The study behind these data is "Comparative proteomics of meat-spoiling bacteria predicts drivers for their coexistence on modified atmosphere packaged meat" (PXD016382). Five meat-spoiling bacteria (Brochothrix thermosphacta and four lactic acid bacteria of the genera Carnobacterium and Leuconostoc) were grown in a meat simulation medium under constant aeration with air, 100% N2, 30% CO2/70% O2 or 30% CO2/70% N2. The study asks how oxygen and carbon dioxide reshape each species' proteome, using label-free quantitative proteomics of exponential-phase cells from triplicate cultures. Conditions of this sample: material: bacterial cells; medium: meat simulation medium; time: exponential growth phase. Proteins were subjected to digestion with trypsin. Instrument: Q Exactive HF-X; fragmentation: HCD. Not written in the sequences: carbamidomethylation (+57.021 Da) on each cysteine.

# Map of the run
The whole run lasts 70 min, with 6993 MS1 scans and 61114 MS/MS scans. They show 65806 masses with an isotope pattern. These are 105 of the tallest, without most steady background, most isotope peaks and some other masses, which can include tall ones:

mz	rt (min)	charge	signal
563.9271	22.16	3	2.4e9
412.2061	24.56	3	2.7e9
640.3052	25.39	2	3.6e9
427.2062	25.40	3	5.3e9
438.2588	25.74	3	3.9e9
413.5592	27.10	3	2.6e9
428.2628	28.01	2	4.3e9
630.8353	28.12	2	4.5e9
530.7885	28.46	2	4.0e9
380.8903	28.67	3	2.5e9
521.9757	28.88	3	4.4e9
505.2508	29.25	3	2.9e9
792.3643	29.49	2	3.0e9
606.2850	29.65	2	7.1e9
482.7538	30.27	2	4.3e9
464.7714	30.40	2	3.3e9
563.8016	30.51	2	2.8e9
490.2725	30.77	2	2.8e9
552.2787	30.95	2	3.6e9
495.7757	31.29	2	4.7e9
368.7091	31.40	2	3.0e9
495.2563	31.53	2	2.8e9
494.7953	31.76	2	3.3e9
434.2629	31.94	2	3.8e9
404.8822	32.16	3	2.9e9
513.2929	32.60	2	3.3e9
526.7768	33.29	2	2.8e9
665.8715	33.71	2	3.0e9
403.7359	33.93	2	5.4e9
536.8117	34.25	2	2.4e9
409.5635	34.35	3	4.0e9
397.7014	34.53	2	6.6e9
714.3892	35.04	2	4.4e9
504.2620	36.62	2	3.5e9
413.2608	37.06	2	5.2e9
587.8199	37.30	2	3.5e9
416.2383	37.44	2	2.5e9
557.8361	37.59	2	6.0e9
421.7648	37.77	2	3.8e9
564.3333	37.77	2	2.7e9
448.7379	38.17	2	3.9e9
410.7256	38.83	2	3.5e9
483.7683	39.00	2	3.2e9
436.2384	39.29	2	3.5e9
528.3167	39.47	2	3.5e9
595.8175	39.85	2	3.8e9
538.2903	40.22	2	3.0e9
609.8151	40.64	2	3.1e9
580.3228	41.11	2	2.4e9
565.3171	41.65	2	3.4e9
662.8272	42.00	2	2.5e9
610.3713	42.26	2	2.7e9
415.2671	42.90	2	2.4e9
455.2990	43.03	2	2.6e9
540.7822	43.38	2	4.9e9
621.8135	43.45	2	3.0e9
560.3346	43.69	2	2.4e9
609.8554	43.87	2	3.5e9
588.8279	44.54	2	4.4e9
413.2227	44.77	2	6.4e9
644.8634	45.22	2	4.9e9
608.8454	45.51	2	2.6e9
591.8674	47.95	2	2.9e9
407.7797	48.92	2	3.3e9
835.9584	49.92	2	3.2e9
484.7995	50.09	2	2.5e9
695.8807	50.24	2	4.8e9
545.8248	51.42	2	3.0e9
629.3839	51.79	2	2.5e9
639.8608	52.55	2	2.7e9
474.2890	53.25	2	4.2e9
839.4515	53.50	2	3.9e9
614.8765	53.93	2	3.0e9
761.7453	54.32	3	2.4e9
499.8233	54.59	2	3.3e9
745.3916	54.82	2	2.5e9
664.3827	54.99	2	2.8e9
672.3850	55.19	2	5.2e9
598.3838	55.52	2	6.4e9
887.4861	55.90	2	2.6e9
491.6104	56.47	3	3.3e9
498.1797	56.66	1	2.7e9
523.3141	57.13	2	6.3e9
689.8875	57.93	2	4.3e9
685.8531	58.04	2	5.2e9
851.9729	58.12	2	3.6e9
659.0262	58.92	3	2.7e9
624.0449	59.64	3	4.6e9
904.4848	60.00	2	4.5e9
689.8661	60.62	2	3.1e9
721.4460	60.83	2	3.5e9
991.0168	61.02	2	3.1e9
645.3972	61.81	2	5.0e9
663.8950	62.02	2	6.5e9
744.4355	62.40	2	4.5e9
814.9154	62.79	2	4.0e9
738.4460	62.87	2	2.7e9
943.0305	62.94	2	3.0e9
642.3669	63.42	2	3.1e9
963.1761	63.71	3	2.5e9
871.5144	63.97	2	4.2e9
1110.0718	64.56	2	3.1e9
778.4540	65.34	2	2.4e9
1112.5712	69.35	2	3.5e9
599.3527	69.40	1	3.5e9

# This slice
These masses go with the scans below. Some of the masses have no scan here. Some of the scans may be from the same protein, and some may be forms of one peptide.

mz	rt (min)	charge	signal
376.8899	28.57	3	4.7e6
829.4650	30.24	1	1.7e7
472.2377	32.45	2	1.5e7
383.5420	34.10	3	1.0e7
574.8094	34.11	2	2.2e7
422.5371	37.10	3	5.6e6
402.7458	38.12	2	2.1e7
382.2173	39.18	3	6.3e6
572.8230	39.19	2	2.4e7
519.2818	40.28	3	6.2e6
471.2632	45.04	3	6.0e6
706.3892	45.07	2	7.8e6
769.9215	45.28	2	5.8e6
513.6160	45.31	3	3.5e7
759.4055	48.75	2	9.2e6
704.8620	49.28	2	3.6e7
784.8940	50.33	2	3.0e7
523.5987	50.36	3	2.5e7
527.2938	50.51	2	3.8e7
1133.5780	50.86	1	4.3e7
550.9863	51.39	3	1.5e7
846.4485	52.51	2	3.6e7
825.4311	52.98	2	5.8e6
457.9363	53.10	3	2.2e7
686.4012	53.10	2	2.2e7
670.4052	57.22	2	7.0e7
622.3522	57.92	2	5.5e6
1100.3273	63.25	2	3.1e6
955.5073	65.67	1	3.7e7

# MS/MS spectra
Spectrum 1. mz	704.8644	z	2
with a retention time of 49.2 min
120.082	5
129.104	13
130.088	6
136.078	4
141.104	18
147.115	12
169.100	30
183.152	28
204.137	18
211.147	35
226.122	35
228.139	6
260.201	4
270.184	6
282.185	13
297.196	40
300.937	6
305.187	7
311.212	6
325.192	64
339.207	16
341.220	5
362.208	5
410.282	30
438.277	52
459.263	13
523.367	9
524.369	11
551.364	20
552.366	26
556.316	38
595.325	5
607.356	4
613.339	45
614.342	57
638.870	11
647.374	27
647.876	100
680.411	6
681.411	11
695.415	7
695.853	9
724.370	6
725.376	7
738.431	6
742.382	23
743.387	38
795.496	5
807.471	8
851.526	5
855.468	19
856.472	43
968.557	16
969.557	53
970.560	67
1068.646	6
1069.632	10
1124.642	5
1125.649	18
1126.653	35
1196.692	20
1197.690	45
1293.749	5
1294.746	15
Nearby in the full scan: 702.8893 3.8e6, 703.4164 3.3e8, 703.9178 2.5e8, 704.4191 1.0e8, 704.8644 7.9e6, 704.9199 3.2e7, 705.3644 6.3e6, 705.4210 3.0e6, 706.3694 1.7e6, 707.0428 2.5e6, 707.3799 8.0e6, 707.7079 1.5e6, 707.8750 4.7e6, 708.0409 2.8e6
Matched peaks:
imm F	120.082
y1-17	130.088
y1	147.115
y2	260.201
y5	607.356
precursor-18(2+)	695.853
y7	807.471
Possible identities:
1. QENTETVEAFLK	probable
Source protein: 16S rRNA (cytosine(967)-C(5))-methyltransferase (rsmB, A0AAW8R7F2)

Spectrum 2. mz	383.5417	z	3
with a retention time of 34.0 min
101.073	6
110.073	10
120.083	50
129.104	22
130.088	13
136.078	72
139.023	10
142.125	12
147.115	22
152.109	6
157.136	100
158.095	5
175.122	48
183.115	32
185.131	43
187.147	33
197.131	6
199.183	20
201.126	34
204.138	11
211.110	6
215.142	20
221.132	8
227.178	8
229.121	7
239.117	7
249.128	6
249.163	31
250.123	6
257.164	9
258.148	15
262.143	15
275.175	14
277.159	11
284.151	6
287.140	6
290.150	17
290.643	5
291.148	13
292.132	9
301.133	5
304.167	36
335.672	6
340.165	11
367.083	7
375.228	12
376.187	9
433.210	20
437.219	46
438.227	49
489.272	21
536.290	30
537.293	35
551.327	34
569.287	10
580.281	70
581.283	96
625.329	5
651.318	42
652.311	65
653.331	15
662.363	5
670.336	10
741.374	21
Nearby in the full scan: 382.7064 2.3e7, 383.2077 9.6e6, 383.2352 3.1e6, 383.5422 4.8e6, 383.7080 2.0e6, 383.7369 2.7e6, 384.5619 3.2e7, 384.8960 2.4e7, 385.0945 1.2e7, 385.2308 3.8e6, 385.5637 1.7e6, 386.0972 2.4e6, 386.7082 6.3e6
Matched peaks:
imm H	110.073
y1-18	129.104
y1-17	130.088
imm Y	136.078
y1	147.115
y2	262.143
y5-18(2+)	304.167
b3	340.165
y3	375.228
y5	625.329
Possible identities:
1. TTHIASYLDK	probable
Source protein: 16S rRNA (cytosine(967)-C(5))-methyltransferase (rsmB, A0AAW8R7F2)

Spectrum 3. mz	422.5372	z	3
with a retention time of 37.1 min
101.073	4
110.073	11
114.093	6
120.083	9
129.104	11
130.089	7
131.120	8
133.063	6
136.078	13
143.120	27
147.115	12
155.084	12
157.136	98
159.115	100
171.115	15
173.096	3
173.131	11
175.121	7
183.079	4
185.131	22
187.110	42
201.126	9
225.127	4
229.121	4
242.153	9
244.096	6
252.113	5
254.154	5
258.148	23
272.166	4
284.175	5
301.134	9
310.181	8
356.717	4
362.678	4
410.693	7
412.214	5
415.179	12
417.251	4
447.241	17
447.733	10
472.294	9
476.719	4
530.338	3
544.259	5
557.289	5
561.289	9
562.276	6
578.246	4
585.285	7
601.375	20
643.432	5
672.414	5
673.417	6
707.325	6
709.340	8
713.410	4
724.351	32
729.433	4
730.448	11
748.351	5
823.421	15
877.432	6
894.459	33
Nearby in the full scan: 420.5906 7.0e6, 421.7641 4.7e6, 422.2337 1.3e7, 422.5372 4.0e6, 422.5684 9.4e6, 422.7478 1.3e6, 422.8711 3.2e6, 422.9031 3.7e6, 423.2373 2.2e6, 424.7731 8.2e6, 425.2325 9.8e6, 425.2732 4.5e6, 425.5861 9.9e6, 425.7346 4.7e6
Matched peaks:
imm Q	101.073
imm H	110.073
imm F	120.083
y1-18	129.104
y1-17	130.089
imm Y	136.078
y1	147.115
a2	173.096
b2-18	183.079
y2	284.175
y6-17(2+)	410.693
y3	447.241
y7(2+)	476.719
y4-18	544.259
y4	562.276
y5	709.340
Possible identities:
1. EALDQFDYHK	probable
Source protein: DNA-3-methyladenine glycosylase I (MX635_13185, A0AAW8RGY9)
Probably mixed in: ALSVAVYNHYK/3 at m/z 422.23, with b2 185.131, b3 272.166, y2 310.181, y4 561.289, y5 724.351, y6 823.421, y7 894.459

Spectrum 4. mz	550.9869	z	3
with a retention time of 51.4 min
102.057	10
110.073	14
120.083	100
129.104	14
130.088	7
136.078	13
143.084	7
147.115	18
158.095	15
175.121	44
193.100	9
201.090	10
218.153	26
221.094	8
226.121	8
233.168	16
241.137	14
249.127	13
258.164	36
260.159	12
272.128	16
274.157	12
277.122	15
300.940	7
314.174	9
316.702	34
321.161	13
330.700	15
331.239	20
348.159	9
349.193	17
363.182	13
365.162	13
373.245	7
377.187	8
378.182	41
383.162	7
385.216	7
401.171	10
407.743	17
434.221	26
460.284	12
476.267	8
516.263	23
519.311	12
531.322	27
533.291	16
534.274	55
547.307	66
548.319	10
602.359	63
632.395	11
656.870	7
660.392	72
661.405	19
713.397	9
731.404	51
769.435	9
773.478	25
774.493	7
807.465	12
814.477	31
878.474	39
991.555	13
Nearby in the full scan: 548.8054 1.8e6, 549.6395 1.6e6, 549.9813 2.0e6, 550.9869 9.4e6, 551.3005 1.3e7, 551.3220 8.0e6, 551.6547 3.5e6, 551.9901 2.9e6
Matched peaks:
imm E	102.057
imm H	110.073
imm F	120.083
y1-18	129.104
y1-17	130.088
int AA	143.084
y1	147.115
int EA	201.090
y2	218.153
int PQ	226.121
int FE-28	249.127
int EAA	272.128
b5(2+)	274.157
int FE	277.122
int AEI	314.174
b6(2+)	330.700
y3	331.239
int FEA	348.159
int PQH	363.182
int AAEI	385.216
int EAAE	401.171
int PQHA	434.221
y4	460.284
b4	476.267
a5	519.311
y5	531.322
b5	547.307
y6	602.359
a6	632.395
y12(2+)	656.870
b6	660.392
y7-18	713.397
y7	731.404
y14(2+)	769.435
b7	773.478
y8	878.474
y9	991.555
Possible identities:
1. IPQHAILFEAAEIAK	secure
Source protein: 16S rRNA (cytosine(967)-C(5))-methyltransferase (rsmB, A0AAW8R7F2)

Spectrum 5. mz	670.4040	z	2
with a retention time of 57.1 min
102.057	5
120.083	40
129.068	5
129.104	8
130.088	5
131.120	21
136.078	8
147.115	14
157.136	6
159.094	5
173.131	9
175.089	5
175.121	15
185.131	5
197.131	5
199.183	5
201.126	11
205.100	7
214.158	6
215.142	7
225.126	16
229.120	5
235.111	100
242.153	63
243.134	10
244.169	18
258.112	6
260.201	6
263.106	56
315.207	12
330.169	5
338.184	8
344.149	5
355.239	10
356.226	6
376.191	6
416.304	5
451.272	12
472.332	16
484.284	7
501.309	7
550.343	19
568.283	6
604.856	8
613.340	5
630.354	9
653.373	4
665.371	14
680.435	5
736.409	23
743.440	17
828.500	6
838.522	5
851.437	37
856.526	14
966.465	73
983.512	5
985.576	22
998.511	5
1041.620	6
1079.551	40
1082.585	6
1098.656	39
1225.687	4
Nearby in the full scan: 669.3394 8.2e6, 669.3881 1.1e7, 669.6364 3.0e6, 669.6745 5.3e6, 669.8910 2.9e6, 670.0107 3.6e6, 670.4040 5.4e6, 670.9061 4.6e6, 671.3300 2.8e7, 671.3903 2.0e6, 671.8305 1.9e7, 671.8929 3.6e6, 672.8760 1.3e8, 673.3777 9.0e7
Matched peaks:
imm E	102.057
y1-18	129.104
y1-17	130.088
y1	147.115
a2	214.158
b2-17	225.126
b2	242.153
y2	244.169
y3	315.207
int LES	330.169
b3	355.239
int LEI	356.226
b4	484.284
y5	501.309
y11-18(2+)	604.856
y6	630.354
y7	743.440
y8-18	838.522
y8	856.526
y9	985.576
y10	1098.656
Possible identities:
1. IQLEILESVAPK	secure
Source protein: 16S rRNA (cytosine(967)-C(5))-methyltransferase (rsmB, A0AAW8R7F2)
Probably mixed in: DFLDDADVLYR/2 at m/z 671.33, with y1 175.121, b2 263.106, y2 338.184, b3 376.191, y3 451.272, y4 550.343, y5 665.371, y6 736.409, y7 851.437, y8 966.465, y9 1079.551

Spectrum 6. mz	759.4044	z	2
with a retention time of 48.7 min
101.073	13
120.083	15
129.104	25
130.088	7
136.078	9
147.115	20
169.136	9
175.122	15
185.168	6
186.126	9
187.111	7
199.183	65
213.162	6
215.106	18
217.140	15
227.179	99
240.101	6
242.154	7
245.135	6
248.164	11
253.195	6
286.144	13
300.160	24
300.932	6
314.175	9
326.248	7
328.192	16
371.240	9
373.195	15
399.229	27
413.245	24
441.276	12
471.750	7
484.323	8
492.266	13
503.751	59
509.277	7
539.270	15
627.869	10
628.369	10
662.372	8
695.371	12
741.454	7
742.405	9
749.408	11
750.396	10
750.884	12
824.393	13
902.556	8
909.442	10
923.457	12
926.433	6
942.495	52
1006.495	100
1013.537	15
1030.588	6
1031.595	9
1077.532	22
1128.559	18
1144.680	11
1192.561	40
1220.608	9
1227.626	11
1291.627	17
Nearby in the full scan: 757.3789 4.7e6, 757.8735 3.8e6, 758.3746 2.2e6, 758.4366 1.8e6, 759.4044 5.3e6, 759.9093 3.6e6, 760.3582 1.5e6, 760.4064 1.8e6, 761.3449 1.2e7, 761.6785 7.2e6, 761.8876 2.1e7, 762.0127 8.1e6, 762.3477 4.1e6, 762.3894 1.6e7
Matched peaks:
y1	175.122
int LV-28	185.168
int VD-28	187.111
a2	199.183
int LV	213.162
int VD	215.106
b2	227.179
int VDA	286.144
b3	326.248
int LVD	328.192
int LVDA	399.229
b4	441.276
y9-64(2+)	471.750
y4	492.266
y9(2+)	503.751
y10(2+)	539.270
y6	662.372
y7	749.408
precursor-18(2+)	750.396
precursor-17(2+)	750.884
y8	909.442
y9-64	942.495
y9	1006.495
y10-64	1013.537
y10	1077.532
y11-64	1128.559
y11	1192.561
y12-64	1227.626
y12	1291.627
Possible identities:
1. ILVDAPCSGLGLM[+15.9949]R	secure
Source protein: 16S rRNA (cytosine(967)-C(5))-methyltransferase (rsmB, A0AAW8R7F2)

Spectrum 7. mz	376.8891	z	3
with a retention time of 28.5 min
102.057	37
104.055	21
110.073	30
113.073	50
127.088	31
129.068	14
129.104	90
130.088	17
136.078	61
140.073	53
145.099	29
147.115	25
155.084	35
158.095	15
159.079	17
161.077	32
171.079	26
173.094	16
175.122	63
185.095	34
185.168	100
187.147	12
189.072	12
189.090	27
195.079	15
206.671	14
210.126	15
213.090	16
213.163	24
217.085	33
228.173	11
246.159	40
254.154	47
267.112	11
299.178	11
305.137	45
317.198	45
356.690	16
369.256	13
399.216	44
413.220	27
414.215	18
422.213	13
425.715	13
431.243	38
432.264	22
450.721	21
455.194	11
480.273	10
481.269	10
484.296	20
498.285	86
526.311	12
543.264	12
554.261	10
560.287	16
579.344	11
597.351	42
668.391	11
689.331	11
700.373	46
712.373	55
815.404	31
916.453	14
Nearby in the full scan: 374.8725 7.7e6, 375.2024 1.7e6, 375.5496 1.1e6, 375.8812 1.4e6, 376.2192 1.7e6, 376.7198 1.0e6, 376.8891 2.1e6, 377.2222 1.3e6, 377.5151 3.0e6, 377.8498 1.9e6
Matched peaks:
imm E	102.057
y1-17	158.095
y1	175.122
b2	228.173
y2	246.159
y3	317.198
y4-17	414.215
y4	431.243
y5-17	543.264
y5	560.287
y6	689.331
Possible identities:
1. VKLVEENAAR	probable
Source protein: 16S rRNA (cytosine(967)-C(5))-methyltransferase (rsmB, A0AAW8R7F2)

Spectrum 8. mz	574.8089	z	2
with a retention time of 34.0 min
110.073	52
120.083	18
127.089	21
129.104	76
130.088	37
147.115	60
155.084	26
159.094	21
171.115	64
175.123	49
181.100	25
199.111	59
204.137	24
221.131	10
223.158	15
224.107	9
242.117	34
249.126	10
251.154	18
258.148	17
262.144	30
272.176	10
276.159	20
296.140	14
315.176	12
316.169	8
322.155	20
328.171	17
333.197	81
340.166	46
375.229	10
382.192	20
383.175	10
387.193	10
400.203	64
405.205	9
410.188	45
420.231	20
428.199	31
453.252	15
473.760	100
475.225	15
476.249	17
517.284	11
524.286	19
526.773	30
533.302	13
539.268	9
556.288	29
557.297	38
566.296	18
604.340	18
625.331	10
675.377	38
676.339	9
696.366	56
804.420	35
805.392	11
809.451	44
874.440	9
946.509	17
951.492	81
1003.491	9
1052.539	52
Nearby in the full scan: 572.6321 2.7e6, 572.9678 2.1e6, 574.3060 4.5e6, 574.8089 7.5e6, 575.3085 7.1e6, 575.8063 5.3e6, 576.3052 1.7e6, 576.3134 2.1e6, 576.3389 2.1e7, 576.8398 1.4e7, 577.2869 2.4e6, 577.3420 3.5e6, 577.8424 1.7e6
Same neutral mass as scan 2, in a different charge state and at about the same time. Shared peaks include scan 2's b3, y1, y2, y3 and y5.
Matched peaks:
imm H	110.073
y1-18	129.104
y1-17	130.088
y1	147.115
y2	262.144
b3-18	322.155
b3	340.166
y3	375.229
b4	453.252
y8(2+)	473.760
b5	524.286
precursor-17(2+)	566.296
y5	625.331
y6	696.366
y7	809.451
y8	946.509
Possible identities:
1. TTHIASYLDK	secure
Source protein: 16S rRNA (cytosine(967)-C(5))-methyltransferase (rsmB, A0AAW8R7F2)

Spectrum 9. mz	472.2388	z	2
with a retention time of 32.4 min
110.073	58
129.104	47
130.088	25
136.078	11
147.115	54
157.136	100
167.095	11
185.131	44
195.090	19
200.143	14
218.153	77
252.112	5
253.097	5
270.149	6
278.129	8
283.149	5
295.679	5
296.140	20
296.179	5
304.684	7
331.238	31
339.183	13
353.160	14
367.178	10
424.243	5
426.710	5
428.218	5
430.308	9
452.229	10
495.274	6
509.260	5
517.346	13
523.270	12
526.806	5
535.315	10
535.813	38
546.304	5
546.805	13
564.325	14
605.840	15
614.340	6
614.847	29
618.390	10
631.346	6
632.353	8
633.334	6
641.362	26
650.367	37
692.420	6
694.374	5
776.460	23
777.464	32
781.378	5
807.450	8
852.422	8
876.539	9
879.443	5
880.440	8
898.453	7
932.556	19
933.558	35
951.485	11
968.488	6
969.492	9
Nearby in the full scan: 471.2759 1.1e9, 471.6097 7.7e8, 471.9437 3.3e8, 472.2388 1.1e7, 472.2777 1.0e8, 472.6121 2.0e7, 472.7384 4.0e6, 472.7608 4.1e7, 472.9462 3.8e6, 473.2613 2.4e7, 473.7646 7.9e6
Matched peaks: no assignments
Possible identities: not identified

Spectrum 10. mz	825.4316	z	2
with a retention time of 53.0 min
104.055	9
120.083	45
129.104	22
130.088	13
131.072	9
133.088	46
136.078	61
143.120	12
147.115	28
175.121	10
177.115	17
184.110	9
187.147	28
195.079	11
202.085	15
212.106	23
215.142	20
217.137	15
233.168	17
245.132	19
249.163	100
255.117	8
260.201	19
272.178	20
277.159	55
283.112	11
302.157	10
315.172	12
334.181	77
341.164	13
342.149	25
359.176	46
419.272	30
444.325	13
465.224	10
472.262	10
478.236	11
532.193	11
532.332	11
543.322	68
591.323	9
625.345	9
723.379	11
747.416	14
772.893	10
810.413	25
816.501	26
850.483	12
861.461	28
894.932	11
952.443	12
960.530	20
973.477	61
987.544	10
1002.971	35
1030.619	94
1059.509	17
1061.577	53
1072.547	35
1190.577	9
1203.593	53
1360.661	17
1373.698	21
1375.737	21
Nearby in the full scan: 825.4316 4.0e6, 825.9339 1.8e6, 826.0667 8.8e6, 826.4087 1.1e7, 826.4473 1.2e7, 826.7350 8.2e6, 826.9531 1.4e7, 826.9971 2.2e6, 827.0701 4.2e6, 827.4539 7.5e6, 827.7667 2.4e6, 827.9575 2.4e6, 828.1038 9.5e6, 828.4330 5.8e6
Matched peaks:
imm M	104.055
y1-18	129.104
y1-17	130.088
imm Y	136.078
y1	147.115
a2	249.163
b2	277.159
int GIM	302.157
b3	334.181
int YGIM	465.224
y8-18(2+)	478.236
y6	723.379
y7	810.413
y8	973.477
y9	1072.547
y10	1203.593
y12	1373.698
Possible identities:
1. LYGIMVYSTCTITK	secure
Source protein: 16S rRNA (cytosine(967)-C(5))-methyltransferase (rsmB, A0AAW8R7F2)
Probably mixed in: NPFITDEDAIDEEHYQDALLK/3 at m/z 826.07, with b2 212.106, y2 260.201, b3 359.176, y4 444.325, b4 472.262, y7 850.483, y8 987.544, y11 1360.661

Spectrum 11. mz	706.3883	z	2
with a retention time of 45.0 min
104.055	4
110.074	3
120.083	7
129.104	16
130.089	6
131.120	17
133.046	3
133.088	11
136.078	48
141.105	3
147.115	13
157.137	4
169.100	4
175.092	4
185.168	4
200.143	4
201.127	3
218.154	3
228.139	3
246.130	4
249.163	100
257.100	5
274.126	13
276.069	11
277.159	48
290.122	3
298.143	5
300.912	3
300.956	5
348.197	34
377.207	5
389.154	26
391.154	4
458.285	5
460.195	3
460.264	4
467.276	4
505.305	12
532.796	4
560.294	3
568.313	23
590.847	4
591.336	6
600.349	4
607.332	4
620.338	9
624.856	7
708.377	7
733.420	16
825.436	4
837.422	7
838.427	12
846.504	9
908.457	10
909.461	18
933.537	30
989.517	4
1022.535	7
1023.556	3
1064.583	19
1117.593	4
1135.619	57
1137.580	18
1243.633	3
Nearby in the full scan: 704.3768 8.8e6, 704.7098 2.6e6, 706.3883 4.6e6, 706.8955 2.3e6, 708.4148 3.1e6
Matched peaks:
imm M	104.055
y1-18	129.104
y1-17	130.089
imm Y	136.078
y1	147.115
int SI	201.127
a2	249.163
b2	277.159
int AMS	290.122
b3	348.197
y3	377.207
y8(2+)	467.276
y4	505.305
y9(2+)	532.796
b10-17(2+)	560.294
y10(2+)	568.313
y5	620.338
y11(2+)	624.856
y6	733.420
y7	846.504
y8	933.537
y9	1064.583
y10	1135.619
Possible identities:
1. YIAMSILDKTEK	secure
Source protein: 16S rRNA (cytosine(967)-C(5))-methyltransferase (rsmB, A0AAW8R7F2)
Probably mixed in: LCDLAETFNGAAK/2 at m/z 705.35, with y2 218.154, b2 274.126, b3 389.154, y6 607.332, y7 708.377, y8 837.422, y9 908.457

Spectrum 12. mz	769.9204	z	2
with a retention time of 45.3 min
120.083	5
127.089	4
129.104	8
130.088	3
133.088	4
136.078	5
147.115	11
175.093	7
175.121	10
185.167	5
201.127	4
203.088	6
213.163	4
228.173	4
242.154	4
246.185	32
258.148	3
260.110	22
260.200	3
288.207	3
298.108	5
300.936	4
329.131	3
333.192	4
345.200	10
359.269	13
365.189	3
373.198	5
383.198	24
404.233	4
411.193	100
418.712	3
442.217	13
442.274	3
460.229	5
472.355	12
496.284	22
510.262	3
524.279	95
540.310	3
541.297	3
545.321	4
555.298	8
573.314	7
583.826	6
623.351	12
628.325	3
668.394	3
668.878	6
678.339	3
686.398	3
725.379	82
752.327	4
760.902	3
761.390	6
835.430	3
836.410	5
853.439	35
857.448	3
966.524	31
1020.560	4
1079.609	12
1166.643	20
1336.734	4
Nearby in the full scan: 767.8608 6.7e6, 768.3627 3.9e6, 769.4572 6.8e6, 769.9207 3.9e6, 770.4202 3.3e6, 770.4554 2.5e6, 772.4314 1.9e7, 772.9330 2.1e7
Matched peaks:
a2	175.093
y1	175.121
int LS	201.127
b2	203.088
int LQ	242.154
int GLS	258.148
b3	260.110
y3	333.192
a4	345.200
b4	373.198
y4	404.233
y8-17(2+)	418.712
b5-18	442.217
int SLLQ	442.274
b5	460.229
y10(2+)	540.310
y5	541.297
a6	545.321
b6-18	555.298
b6	573.314
y11(2+)	583.826
y6	628.325
b7-18	668.394
y13(2+)	668.878
b7	686.398
y7	725.379
y8-18	835.430
y8-17	836.410
y8	853.439
y9	966.524
y10	1079.609
y11	1166.643
Possible identities:
1. AMGLSLLQPSHASAR	secure
Source protein: 16S rRNA (cytosine(967)-C(5))-methyltransferase (rsmB, A0AAW8R7F2)

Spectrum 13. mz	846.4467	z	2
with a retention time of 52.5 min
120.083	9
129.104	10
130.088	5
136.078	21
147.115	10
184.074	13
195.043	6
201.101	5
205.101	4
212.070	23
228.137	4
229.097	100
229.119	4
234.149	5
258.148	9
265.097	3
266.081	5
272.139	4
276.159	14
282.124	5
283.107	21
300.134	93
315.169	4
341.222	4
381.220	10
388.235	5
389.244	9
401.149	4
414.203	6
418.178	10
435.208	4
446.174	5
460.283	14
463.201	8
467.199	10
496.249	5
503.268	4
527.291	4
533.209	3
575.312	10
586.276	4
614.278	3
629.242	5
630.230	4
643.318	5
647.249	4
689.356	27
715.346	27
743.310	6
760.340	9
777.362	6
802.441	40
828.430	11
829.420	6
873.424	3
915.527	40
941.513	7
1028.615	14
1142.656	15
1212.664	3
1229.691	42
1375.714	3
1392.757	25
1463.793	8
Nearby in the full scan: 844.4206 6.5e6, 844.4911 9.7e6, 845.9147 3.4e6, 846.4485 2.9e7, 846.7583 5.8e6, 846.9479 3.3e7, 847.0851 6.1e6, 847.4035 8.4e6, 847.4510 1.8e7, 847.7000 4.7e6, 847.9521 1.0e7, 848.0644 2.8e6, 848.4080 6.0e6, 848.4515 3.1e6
Matched peaks:
y1-18	129.104
y1-17	130.088
imm Y	136.078
y1	147.115
a2	201.101
b2-17	212.070
int NL	228.137
b2	229.097
y2-18	258.148
a3	272.139
y2	276.159
b3-18	282.124
b3-17	283.107
b3	300.134
int SNL	315.169
int NLL	341.222
y3	389.244
int LNDA	414.203
a4	435.208
b4-17	446.174
y4	460.283
b4	463.201
b5-17	533.209
y5	575.312
b6-17	647.249
y6	689.356
b7-17	760.340
b7	777.362
y7	802.441
b8-17	873.424
y8	915.527
y9	1028.615
y10	1142.656
y11-17	1212.664
y11	1229.691
y12	1392.757
y13	1463.793
Possible identities:
1. NNAYSNLLLNDAIEK	secure
Source protein: 16S rRNA (cytosine(967)-C(5))-methyltransferase (rsmB, A0AAW8R7F2)
Probably mixed in: GALKEEANAEGYESFIIPDDVGGR/3 at m/z 846.42, with y4 388.235, y5 503.268, y7 715.346, y8 828.430, y9 941.513

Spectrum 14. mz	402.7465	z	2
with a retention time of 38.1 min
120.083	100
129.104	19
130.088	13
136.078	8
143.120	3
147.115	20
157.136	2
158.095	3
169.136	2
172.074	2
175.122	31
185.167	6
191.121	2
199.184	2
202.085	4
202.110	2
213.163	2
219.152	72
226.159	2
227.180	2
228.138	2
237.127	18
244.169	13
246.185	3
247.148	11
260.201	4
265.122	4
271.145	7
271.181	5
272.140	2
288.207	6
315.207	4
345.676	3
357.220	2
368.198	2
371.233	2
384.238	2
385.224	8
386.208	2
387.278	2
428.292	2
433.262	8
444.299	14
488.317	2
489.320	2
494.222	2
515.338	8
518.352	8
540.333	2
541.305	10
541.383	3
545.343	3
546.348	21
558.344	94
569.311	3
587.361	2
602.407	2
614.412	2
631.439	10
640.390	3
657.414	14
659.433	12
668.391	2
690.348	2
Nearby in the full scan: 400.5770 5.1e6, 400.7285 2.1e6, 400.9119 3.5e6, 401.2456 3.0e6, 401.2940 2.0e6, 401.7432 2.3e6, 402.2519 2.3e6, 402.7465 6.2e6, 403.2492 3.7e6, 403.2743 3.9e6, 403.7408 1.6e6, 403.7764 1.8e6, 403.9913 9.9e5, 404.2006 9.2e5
Matched peaks:
imm F	120.083
y1-17	158.095
int NG	172.074
y1	175.122
int VL-28	185.167
int VL	213.163
a2	219.152
b2	247.148
int VNG	271.145
y2-17	271.181
y2	288.207
y3	387.278
y4	444.299
y5	558.344
y6-17	640.390
y6	657.414
Possible identities:
1. FVNGVLR	secure
Source protein: 16S rRNA (cytosine(967)-C(5))-methyltransferase (rsmB, A0AAW8R7F2)

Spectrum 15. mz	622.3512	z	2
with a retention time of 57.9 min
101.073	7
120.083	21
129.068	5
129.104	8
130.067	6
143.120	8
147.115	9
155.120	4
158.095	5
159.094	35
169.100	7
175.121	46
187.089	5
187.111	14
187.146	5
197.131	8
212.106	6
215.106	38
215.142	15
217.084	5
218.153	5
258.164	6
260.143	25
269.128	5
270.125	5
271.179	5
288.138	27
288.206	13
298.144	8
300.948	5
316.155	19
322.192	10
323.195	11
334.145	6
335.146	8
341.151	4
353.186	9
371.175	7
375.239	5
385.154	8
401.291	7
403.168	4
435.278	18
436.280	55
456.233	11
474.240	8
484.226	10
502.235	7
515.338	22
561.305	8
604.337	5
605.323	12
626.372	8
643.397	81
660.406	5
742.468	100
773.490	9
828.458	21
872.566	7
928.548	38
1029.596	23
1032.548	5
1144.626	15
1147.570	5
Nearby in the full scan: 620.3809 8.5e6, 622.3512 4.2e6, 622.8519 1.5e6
Matched peaks:
imm Q	101.073
y1-17	158.095
imm W	159.094
y1	175.121
a2	187.111
b2	215.106
int DT	217.084
int TW-28	260.143
int TW-18	270.125
y2-17	271.179
int TW	288.138
y2	288.206
b3-18	298.144
b3	316.155
int DTW-18	385.154
y3	401.291
int DTW	403.168
a4	474.240
b4-18	484.226
b4	502.235
y4	515.338
y5-17	626.372
y5	643.397
y6	742.468
y7	928.548
y8	1029.596
y9	1144.626
Possible identities:
1. VDTWVQNLLR	secure
Source protein: 16S rRNA (cytosine(967)-C(5))-methyltransferase (rsmB, A0AAW8R7F2)

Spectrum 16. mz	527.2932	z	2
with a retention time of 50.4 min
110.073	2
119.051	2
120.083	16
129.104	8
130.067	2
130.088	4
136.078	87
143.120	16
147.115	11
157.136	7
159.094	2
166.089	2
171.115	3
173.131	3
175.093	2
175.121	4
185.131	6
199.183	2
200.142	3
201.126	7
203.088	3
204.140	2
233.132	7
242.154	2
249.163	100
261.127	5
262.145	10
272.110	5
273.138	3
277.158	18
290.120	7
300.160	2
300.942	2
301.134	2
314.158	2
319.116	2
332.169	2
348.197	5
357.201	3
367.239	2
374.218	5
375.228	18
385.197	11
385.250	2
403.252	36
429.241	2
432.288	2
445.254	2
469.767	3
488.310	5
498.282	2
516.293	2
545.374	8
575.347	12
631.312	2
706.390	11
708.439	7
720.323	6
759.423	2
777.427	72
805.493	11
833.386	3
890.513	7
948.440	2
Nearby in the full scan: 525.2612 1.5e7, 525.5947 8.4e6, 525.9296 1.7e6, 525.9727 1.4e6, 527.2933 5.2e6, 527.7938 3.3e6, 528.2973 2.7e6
Against scan 11, the neutral mass is about 358.19 Da lighter. Shared peaks include that scan's b2, b3 and y1. Moved by the same mass: that scan's y5 to 262.145 (y2 here), y6 to 375.228 (y3 here), y7 to 488.310 (y4 here), y8 to 575.347 (y5 here), y9 to 706.390 (y6 here).
Matched peaks:
y1-18	129.104
y1-17	130.088
imm Y	136.078
y1	147.115
int IA-28	157.136
int SI-28	173.131
int AM-28	175.093
int IA	185.131
int SI	201.126
int AM	203.088
a2	249.163
y2	262.145
int AMS-18	272.110
b2	277.158
int AMS	290.120
int MSI-18	314.158
int MSI	332.169
b3	348.197
y3	375.228
int SILD	429.241
int MSIL	445.254
y4	488.310
y5	575.347
y6	706.390
y7-18	759.423
y7	777.427
y8	890.513
Possible identities:
1. YIAMSILDK	secure
Source protein: 16S rRNA (cytosine(967)-C(5))-methyltransferase (rsmB, A0AAW8R7F2)

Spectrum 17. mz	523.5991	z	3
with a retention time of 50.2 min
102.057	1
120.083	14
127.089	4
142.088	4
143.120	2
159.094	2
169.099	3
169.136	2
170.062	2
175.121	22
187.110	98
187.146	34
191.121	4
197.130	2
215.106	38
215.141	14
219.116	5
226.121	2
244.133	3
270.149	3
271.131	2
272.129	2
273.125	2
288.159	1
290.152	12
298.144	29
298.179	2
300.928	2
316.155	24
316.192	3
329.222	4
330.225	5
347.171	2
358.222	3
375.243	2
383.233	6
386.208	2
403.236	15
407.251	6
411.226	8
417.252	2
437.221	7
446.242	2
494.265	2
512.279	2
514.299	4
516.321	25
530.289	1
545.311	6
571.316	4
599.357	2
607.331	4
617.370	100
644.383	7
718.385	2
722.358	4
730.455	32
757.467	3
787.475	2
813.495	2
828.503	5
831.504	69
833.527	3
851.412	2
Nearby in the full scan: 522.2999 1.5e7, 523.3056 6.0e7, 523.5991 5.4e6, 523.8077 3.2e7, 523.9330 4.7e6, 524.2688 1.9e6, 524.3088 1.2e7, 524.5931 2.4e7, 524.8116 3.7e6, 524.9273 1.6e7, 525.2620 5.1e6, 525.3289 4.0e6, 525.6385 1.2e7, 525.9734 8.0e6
Matched peaks:
imm E	102.057
imm F	120.083
y1	175.121
y3(2+)	219.116
y2-17	273.125
y2	290.152
y3	437.221
b5	571.316
y5	607.331
b6	718.385
y6	722.358
Possible identities:
1. KVDEVFEDGLFDR	probable
Source protein: 16S rRNA (cytosine(967)-C(5))-methyltransferase (rsmB, A0AAW8R7F2)
Probably mixed in: FAALVVVGDR/2 at m/z 523.81, with y3 347.171, y4 446.242, y5 545.311, y6 644.383, b8 757.467, y8 828.503

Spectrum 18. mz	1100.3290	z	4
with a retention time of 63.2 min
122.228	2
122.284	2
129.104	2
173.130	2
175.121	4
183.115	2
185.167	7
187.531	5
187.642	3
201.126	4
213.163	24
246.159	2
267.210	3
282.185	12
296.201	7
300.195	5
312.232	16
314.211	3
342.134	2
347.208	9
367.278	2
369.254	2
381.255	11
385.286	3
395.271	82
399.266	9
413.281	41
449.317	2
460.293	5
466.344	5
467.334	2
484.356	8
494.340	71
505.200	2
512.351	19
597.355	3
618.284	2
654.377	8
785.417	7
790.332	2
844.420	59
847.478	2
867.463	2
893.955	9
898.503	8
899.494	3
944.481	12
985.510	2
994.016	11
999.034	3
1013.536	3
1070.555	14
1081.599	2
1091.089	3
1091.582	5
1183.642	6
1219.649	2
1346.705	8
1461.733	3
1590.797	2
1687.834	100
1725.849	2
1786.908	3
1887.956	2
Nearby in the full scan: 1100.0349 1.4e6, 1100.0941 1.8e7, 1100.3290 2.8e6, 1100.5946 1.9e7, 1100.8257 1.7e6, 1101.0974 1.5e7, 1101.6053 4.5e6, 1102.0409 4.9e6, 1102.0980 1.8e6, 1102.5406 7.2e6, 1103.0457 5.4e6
Matched peaks:
a2	173.130
y1	175.121
b2-18	183.115
b2	201.126
y2	246.159
b3-18	296.201
b3	314.211
y19(2+)	1013.536
y23(2+)	1219.649
Possible identities:
1. LSLEISMPEWLVEN[+0.9840]FVAELGLEETKAMGLSLLQPSHASAR at M+1	uncertain
2. LSLEISMPEWLVENFVAELGLEETKAMGLSLLQPSHASAR at M+2	outside chance
The 1 Da shift has two readings: isotope or deamidation.
Source protein: 16S rRNA (cytosine(967)-C(5))-methyltransferase (rsmB, A0AAW8R7F2), if the peptide is right

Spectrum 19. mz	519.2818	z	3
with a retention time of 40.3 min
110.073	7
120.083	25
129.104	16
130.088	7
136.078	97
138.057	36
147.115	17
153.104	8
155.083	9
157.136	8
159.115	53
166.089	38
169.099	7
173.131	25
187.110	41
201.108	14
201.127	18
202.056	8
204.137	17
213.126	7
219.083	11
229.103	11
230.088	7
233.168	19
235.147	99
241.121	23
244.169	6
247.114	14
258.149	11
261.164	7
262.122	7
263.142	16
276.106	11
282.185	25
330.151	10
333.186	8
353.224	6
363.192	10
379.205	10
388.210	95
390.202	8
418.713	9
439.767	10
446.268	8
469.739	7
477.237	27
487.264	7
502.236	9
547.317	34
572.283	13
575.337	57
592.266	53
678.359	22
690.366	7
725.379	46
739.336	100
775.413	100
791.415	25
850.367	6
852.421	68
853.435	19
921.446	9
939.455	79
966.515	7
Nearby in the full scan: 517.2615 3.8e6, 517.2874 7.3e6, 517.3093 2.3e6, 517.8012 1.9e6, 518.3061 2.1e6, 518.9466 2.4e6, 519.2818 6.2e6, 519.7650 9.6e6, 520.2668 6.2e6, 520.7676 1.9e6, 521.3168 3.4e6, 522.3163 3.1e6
Matched peaks:
imm H	110.073
b2-64	155.083
b2	219.083
b3	276.106
y3	333.186
y7(2+)	363.192
y8-17(2+)	418.713
y7	725.379
y8	853.435
y9	966.515
Possible identities:
1. AM[+15.9949]GLSLLQPSHASAR at M+1	favoured
Source protein: 16S rRNA (cytosine(967)-C(5))-methyltransferase (rsmB, A0AAW8R7F2), if the peptide is right

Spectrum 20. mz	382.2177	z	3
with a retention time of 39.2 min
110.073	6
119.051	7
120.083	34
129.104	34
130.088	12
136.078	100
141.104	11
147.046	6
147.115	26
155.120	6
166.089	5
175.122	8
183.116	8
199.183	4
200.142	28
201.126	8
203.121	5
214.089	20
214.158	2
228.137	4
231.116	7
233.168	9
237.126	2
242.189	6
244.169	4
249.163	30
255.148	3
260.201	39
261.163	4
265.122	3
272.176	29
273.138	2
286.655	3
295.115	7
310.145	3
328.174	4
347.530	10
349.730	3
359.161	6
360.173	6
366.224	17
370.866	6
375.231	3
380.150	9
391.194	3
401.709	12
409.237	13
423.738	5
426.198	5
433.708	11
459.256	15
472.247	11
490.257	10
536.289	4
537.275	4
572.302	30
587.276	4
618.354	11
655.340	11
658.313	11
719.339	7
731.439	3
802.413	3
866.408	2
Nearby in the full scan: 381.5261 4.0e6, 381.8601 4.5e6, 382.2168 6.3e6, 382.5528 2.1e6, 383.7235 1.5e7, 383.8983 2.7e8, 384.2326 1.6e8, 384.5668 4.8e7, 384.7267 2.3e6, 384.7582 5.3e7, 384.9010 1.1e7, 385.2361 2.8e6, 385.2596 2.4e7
Matched peaks:
y1-18	129.104
y1-17	130.088
y1	147.115
a2	200.142
b2	228.137
y2-18	242.189
y2	260.201
int KDD	359.161
y6(2+)	366.224
y3	375.231
y7(2+)	423.738
y8(2+)	459.256
y4-18	472.247
y4	490.257
y5	618.354
y6	731.439
Possible identities:
1. NIADIKDDIK	secure
Source protein: 16S rRNA (cytosine(967)-C(5))-methyltransferase (rsmB, A0AAW8R7F2)
Probably mixed in: YIFM[+15.9949]YHPR/3 at m/z 381.53, with y1 175.122, y2 272.176, y3 409.237, y4 572.302, y5 719.339, y6 866.408

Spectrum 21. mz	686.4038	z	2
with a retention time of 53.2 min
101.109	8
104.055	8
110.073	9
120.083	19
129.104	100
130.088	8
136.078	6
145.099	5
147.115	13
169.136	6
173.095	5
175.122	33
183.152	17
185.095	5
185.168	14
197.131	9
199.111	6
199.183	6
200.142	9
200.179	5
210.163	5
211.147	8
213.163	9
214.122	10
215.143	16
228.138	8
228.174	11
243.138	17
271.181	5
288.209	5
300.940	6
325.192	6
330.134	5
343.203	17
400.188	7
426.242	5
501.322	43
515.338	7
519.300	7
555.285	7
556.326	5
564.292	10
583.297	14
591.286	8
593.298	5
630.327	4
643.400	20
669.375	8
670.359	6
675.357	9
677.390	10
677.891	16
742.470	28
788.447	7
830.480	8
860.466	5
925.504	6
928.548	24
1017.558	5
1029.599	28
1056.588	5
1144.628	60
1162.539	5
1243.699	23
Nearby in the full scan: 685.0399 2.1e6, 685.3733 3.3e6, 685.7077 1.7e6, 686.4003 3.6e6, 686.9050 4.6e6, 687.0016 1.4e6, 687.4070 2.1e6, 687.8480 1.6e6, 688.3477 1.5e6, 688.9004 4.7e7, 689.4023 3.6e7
Compared with scan 15, this peptide measures about 128.11 Da heavier. Shared peaks include that scan's y1, y2, y4, y5, y6, y7, y8 and y9. Shifted by that mass: scan 15's b2 to 343.203 (b3 here).
Matched peaks:
a1	101.109
y1	175.122
a2	200.179
b2-18	210.163
b2-17	211.147
b2	228.174
y2-17	271.181
y2	288.209
b3-18	325.192
b3	343.203
b4-18	426.242
y4	515.338
y5	643.400
precursor-18(2+)	677.390
precursor-17(2+)	677.891
y6	742.470
y7	928.548
y8	1029.599
y9	1144.628
y10	1243.699
Possible identities:
1. KVDTWVQNLLR	secure
Source protein: 16S rRNA (cytosine(967)-C(5))-methyltransferase (rsmB, A0AAW8R7F2)

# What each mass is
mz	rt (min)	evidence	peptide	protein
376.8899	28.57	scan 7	VKLVEENAAR	rsmB
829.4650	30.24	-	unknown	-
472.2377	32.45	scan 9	unknown	-
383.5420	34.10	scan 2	TTHIASYLDK	rsmB
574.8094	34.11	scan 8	TTHIASYLDK	rsmB
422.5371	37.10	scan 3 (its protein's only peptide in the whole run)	EALDQFDYHK	DNA-3-methyladenine glycosylase I (A0AAW8RGY9) (rests on one peptide)
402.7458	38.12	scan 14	FVNGVLR	rsmB
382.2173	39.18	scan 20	NIADIKDDIK	rsmB
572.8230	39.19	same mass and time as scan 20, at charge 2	NIADIKDDIK	rsmB
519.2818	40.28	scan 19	AM[+15.9949]GLSLLQPSHASAR at M+1 (uncertain)	rsmB, if the peptide is right
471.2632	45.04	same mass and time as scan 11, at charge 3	YIAMSILDKTEK	rsmB
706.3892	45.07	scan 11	YIAMSILDKTEK	rsmB
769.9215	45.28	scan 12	AMGLSLLQPSHASAR	rsmB
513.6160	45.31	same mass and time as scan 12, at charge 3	AMGLSLLQPSHASAR	rsmB
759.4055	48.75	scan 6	ILVDAPCSGLGLM[+15.9949]R	rsmB
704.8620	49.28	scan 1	QENTETVEAFLK	rsmB
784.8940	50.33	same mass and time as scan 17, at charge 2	KVDEVFEDGLFDR	rsmB
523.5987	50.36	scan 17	KVDEVFEDGLFDR	rsmB
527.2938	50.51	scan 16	YIAMSILDK	rsmB
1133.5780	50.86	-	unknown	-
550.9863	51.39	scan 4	IPQHAILFEAAEIAK	rsmB
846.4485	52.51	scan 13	NNAYSNLLLNDAIEK	rsmB
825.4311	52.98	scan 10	LYGIMVYSTCTITK	rsmB
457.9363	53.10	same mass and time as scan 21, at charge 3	KVDTWVQNLLR	rsmB
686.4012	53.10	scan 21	KVDTWVQNLLR	rsmB
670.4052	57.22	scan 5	IQLEILESVAPK	rsmB
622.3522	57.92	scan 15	VDTWVQNLLR	rsmB
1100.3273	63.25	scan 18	LSLEISMPEWLVEN[+0.9840]FVAELGLEETKAMGLSLLQPSHASAR at M+1 (only a guess)	rsmB, if the peptide is right
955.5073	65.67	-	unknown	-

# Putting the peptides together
- Scans 1, 2, 4, 5, 6, 7, 8, 10, 11, 12, 13, 14, 15, 16, 17, 20 and 21: 16 peptides of 16S rRNA (cytosine(967)-C(5))-methyltransferase (rsmB, A0AAW8R7F2). These scans cover residues 18-44, 82-92, 104-118, 128-134, 143-152, 179-193, 276-285, 301-310, 326-352, 372-383 and 386-411 of its 459 residues. Scans 18 and 19 may belong here too.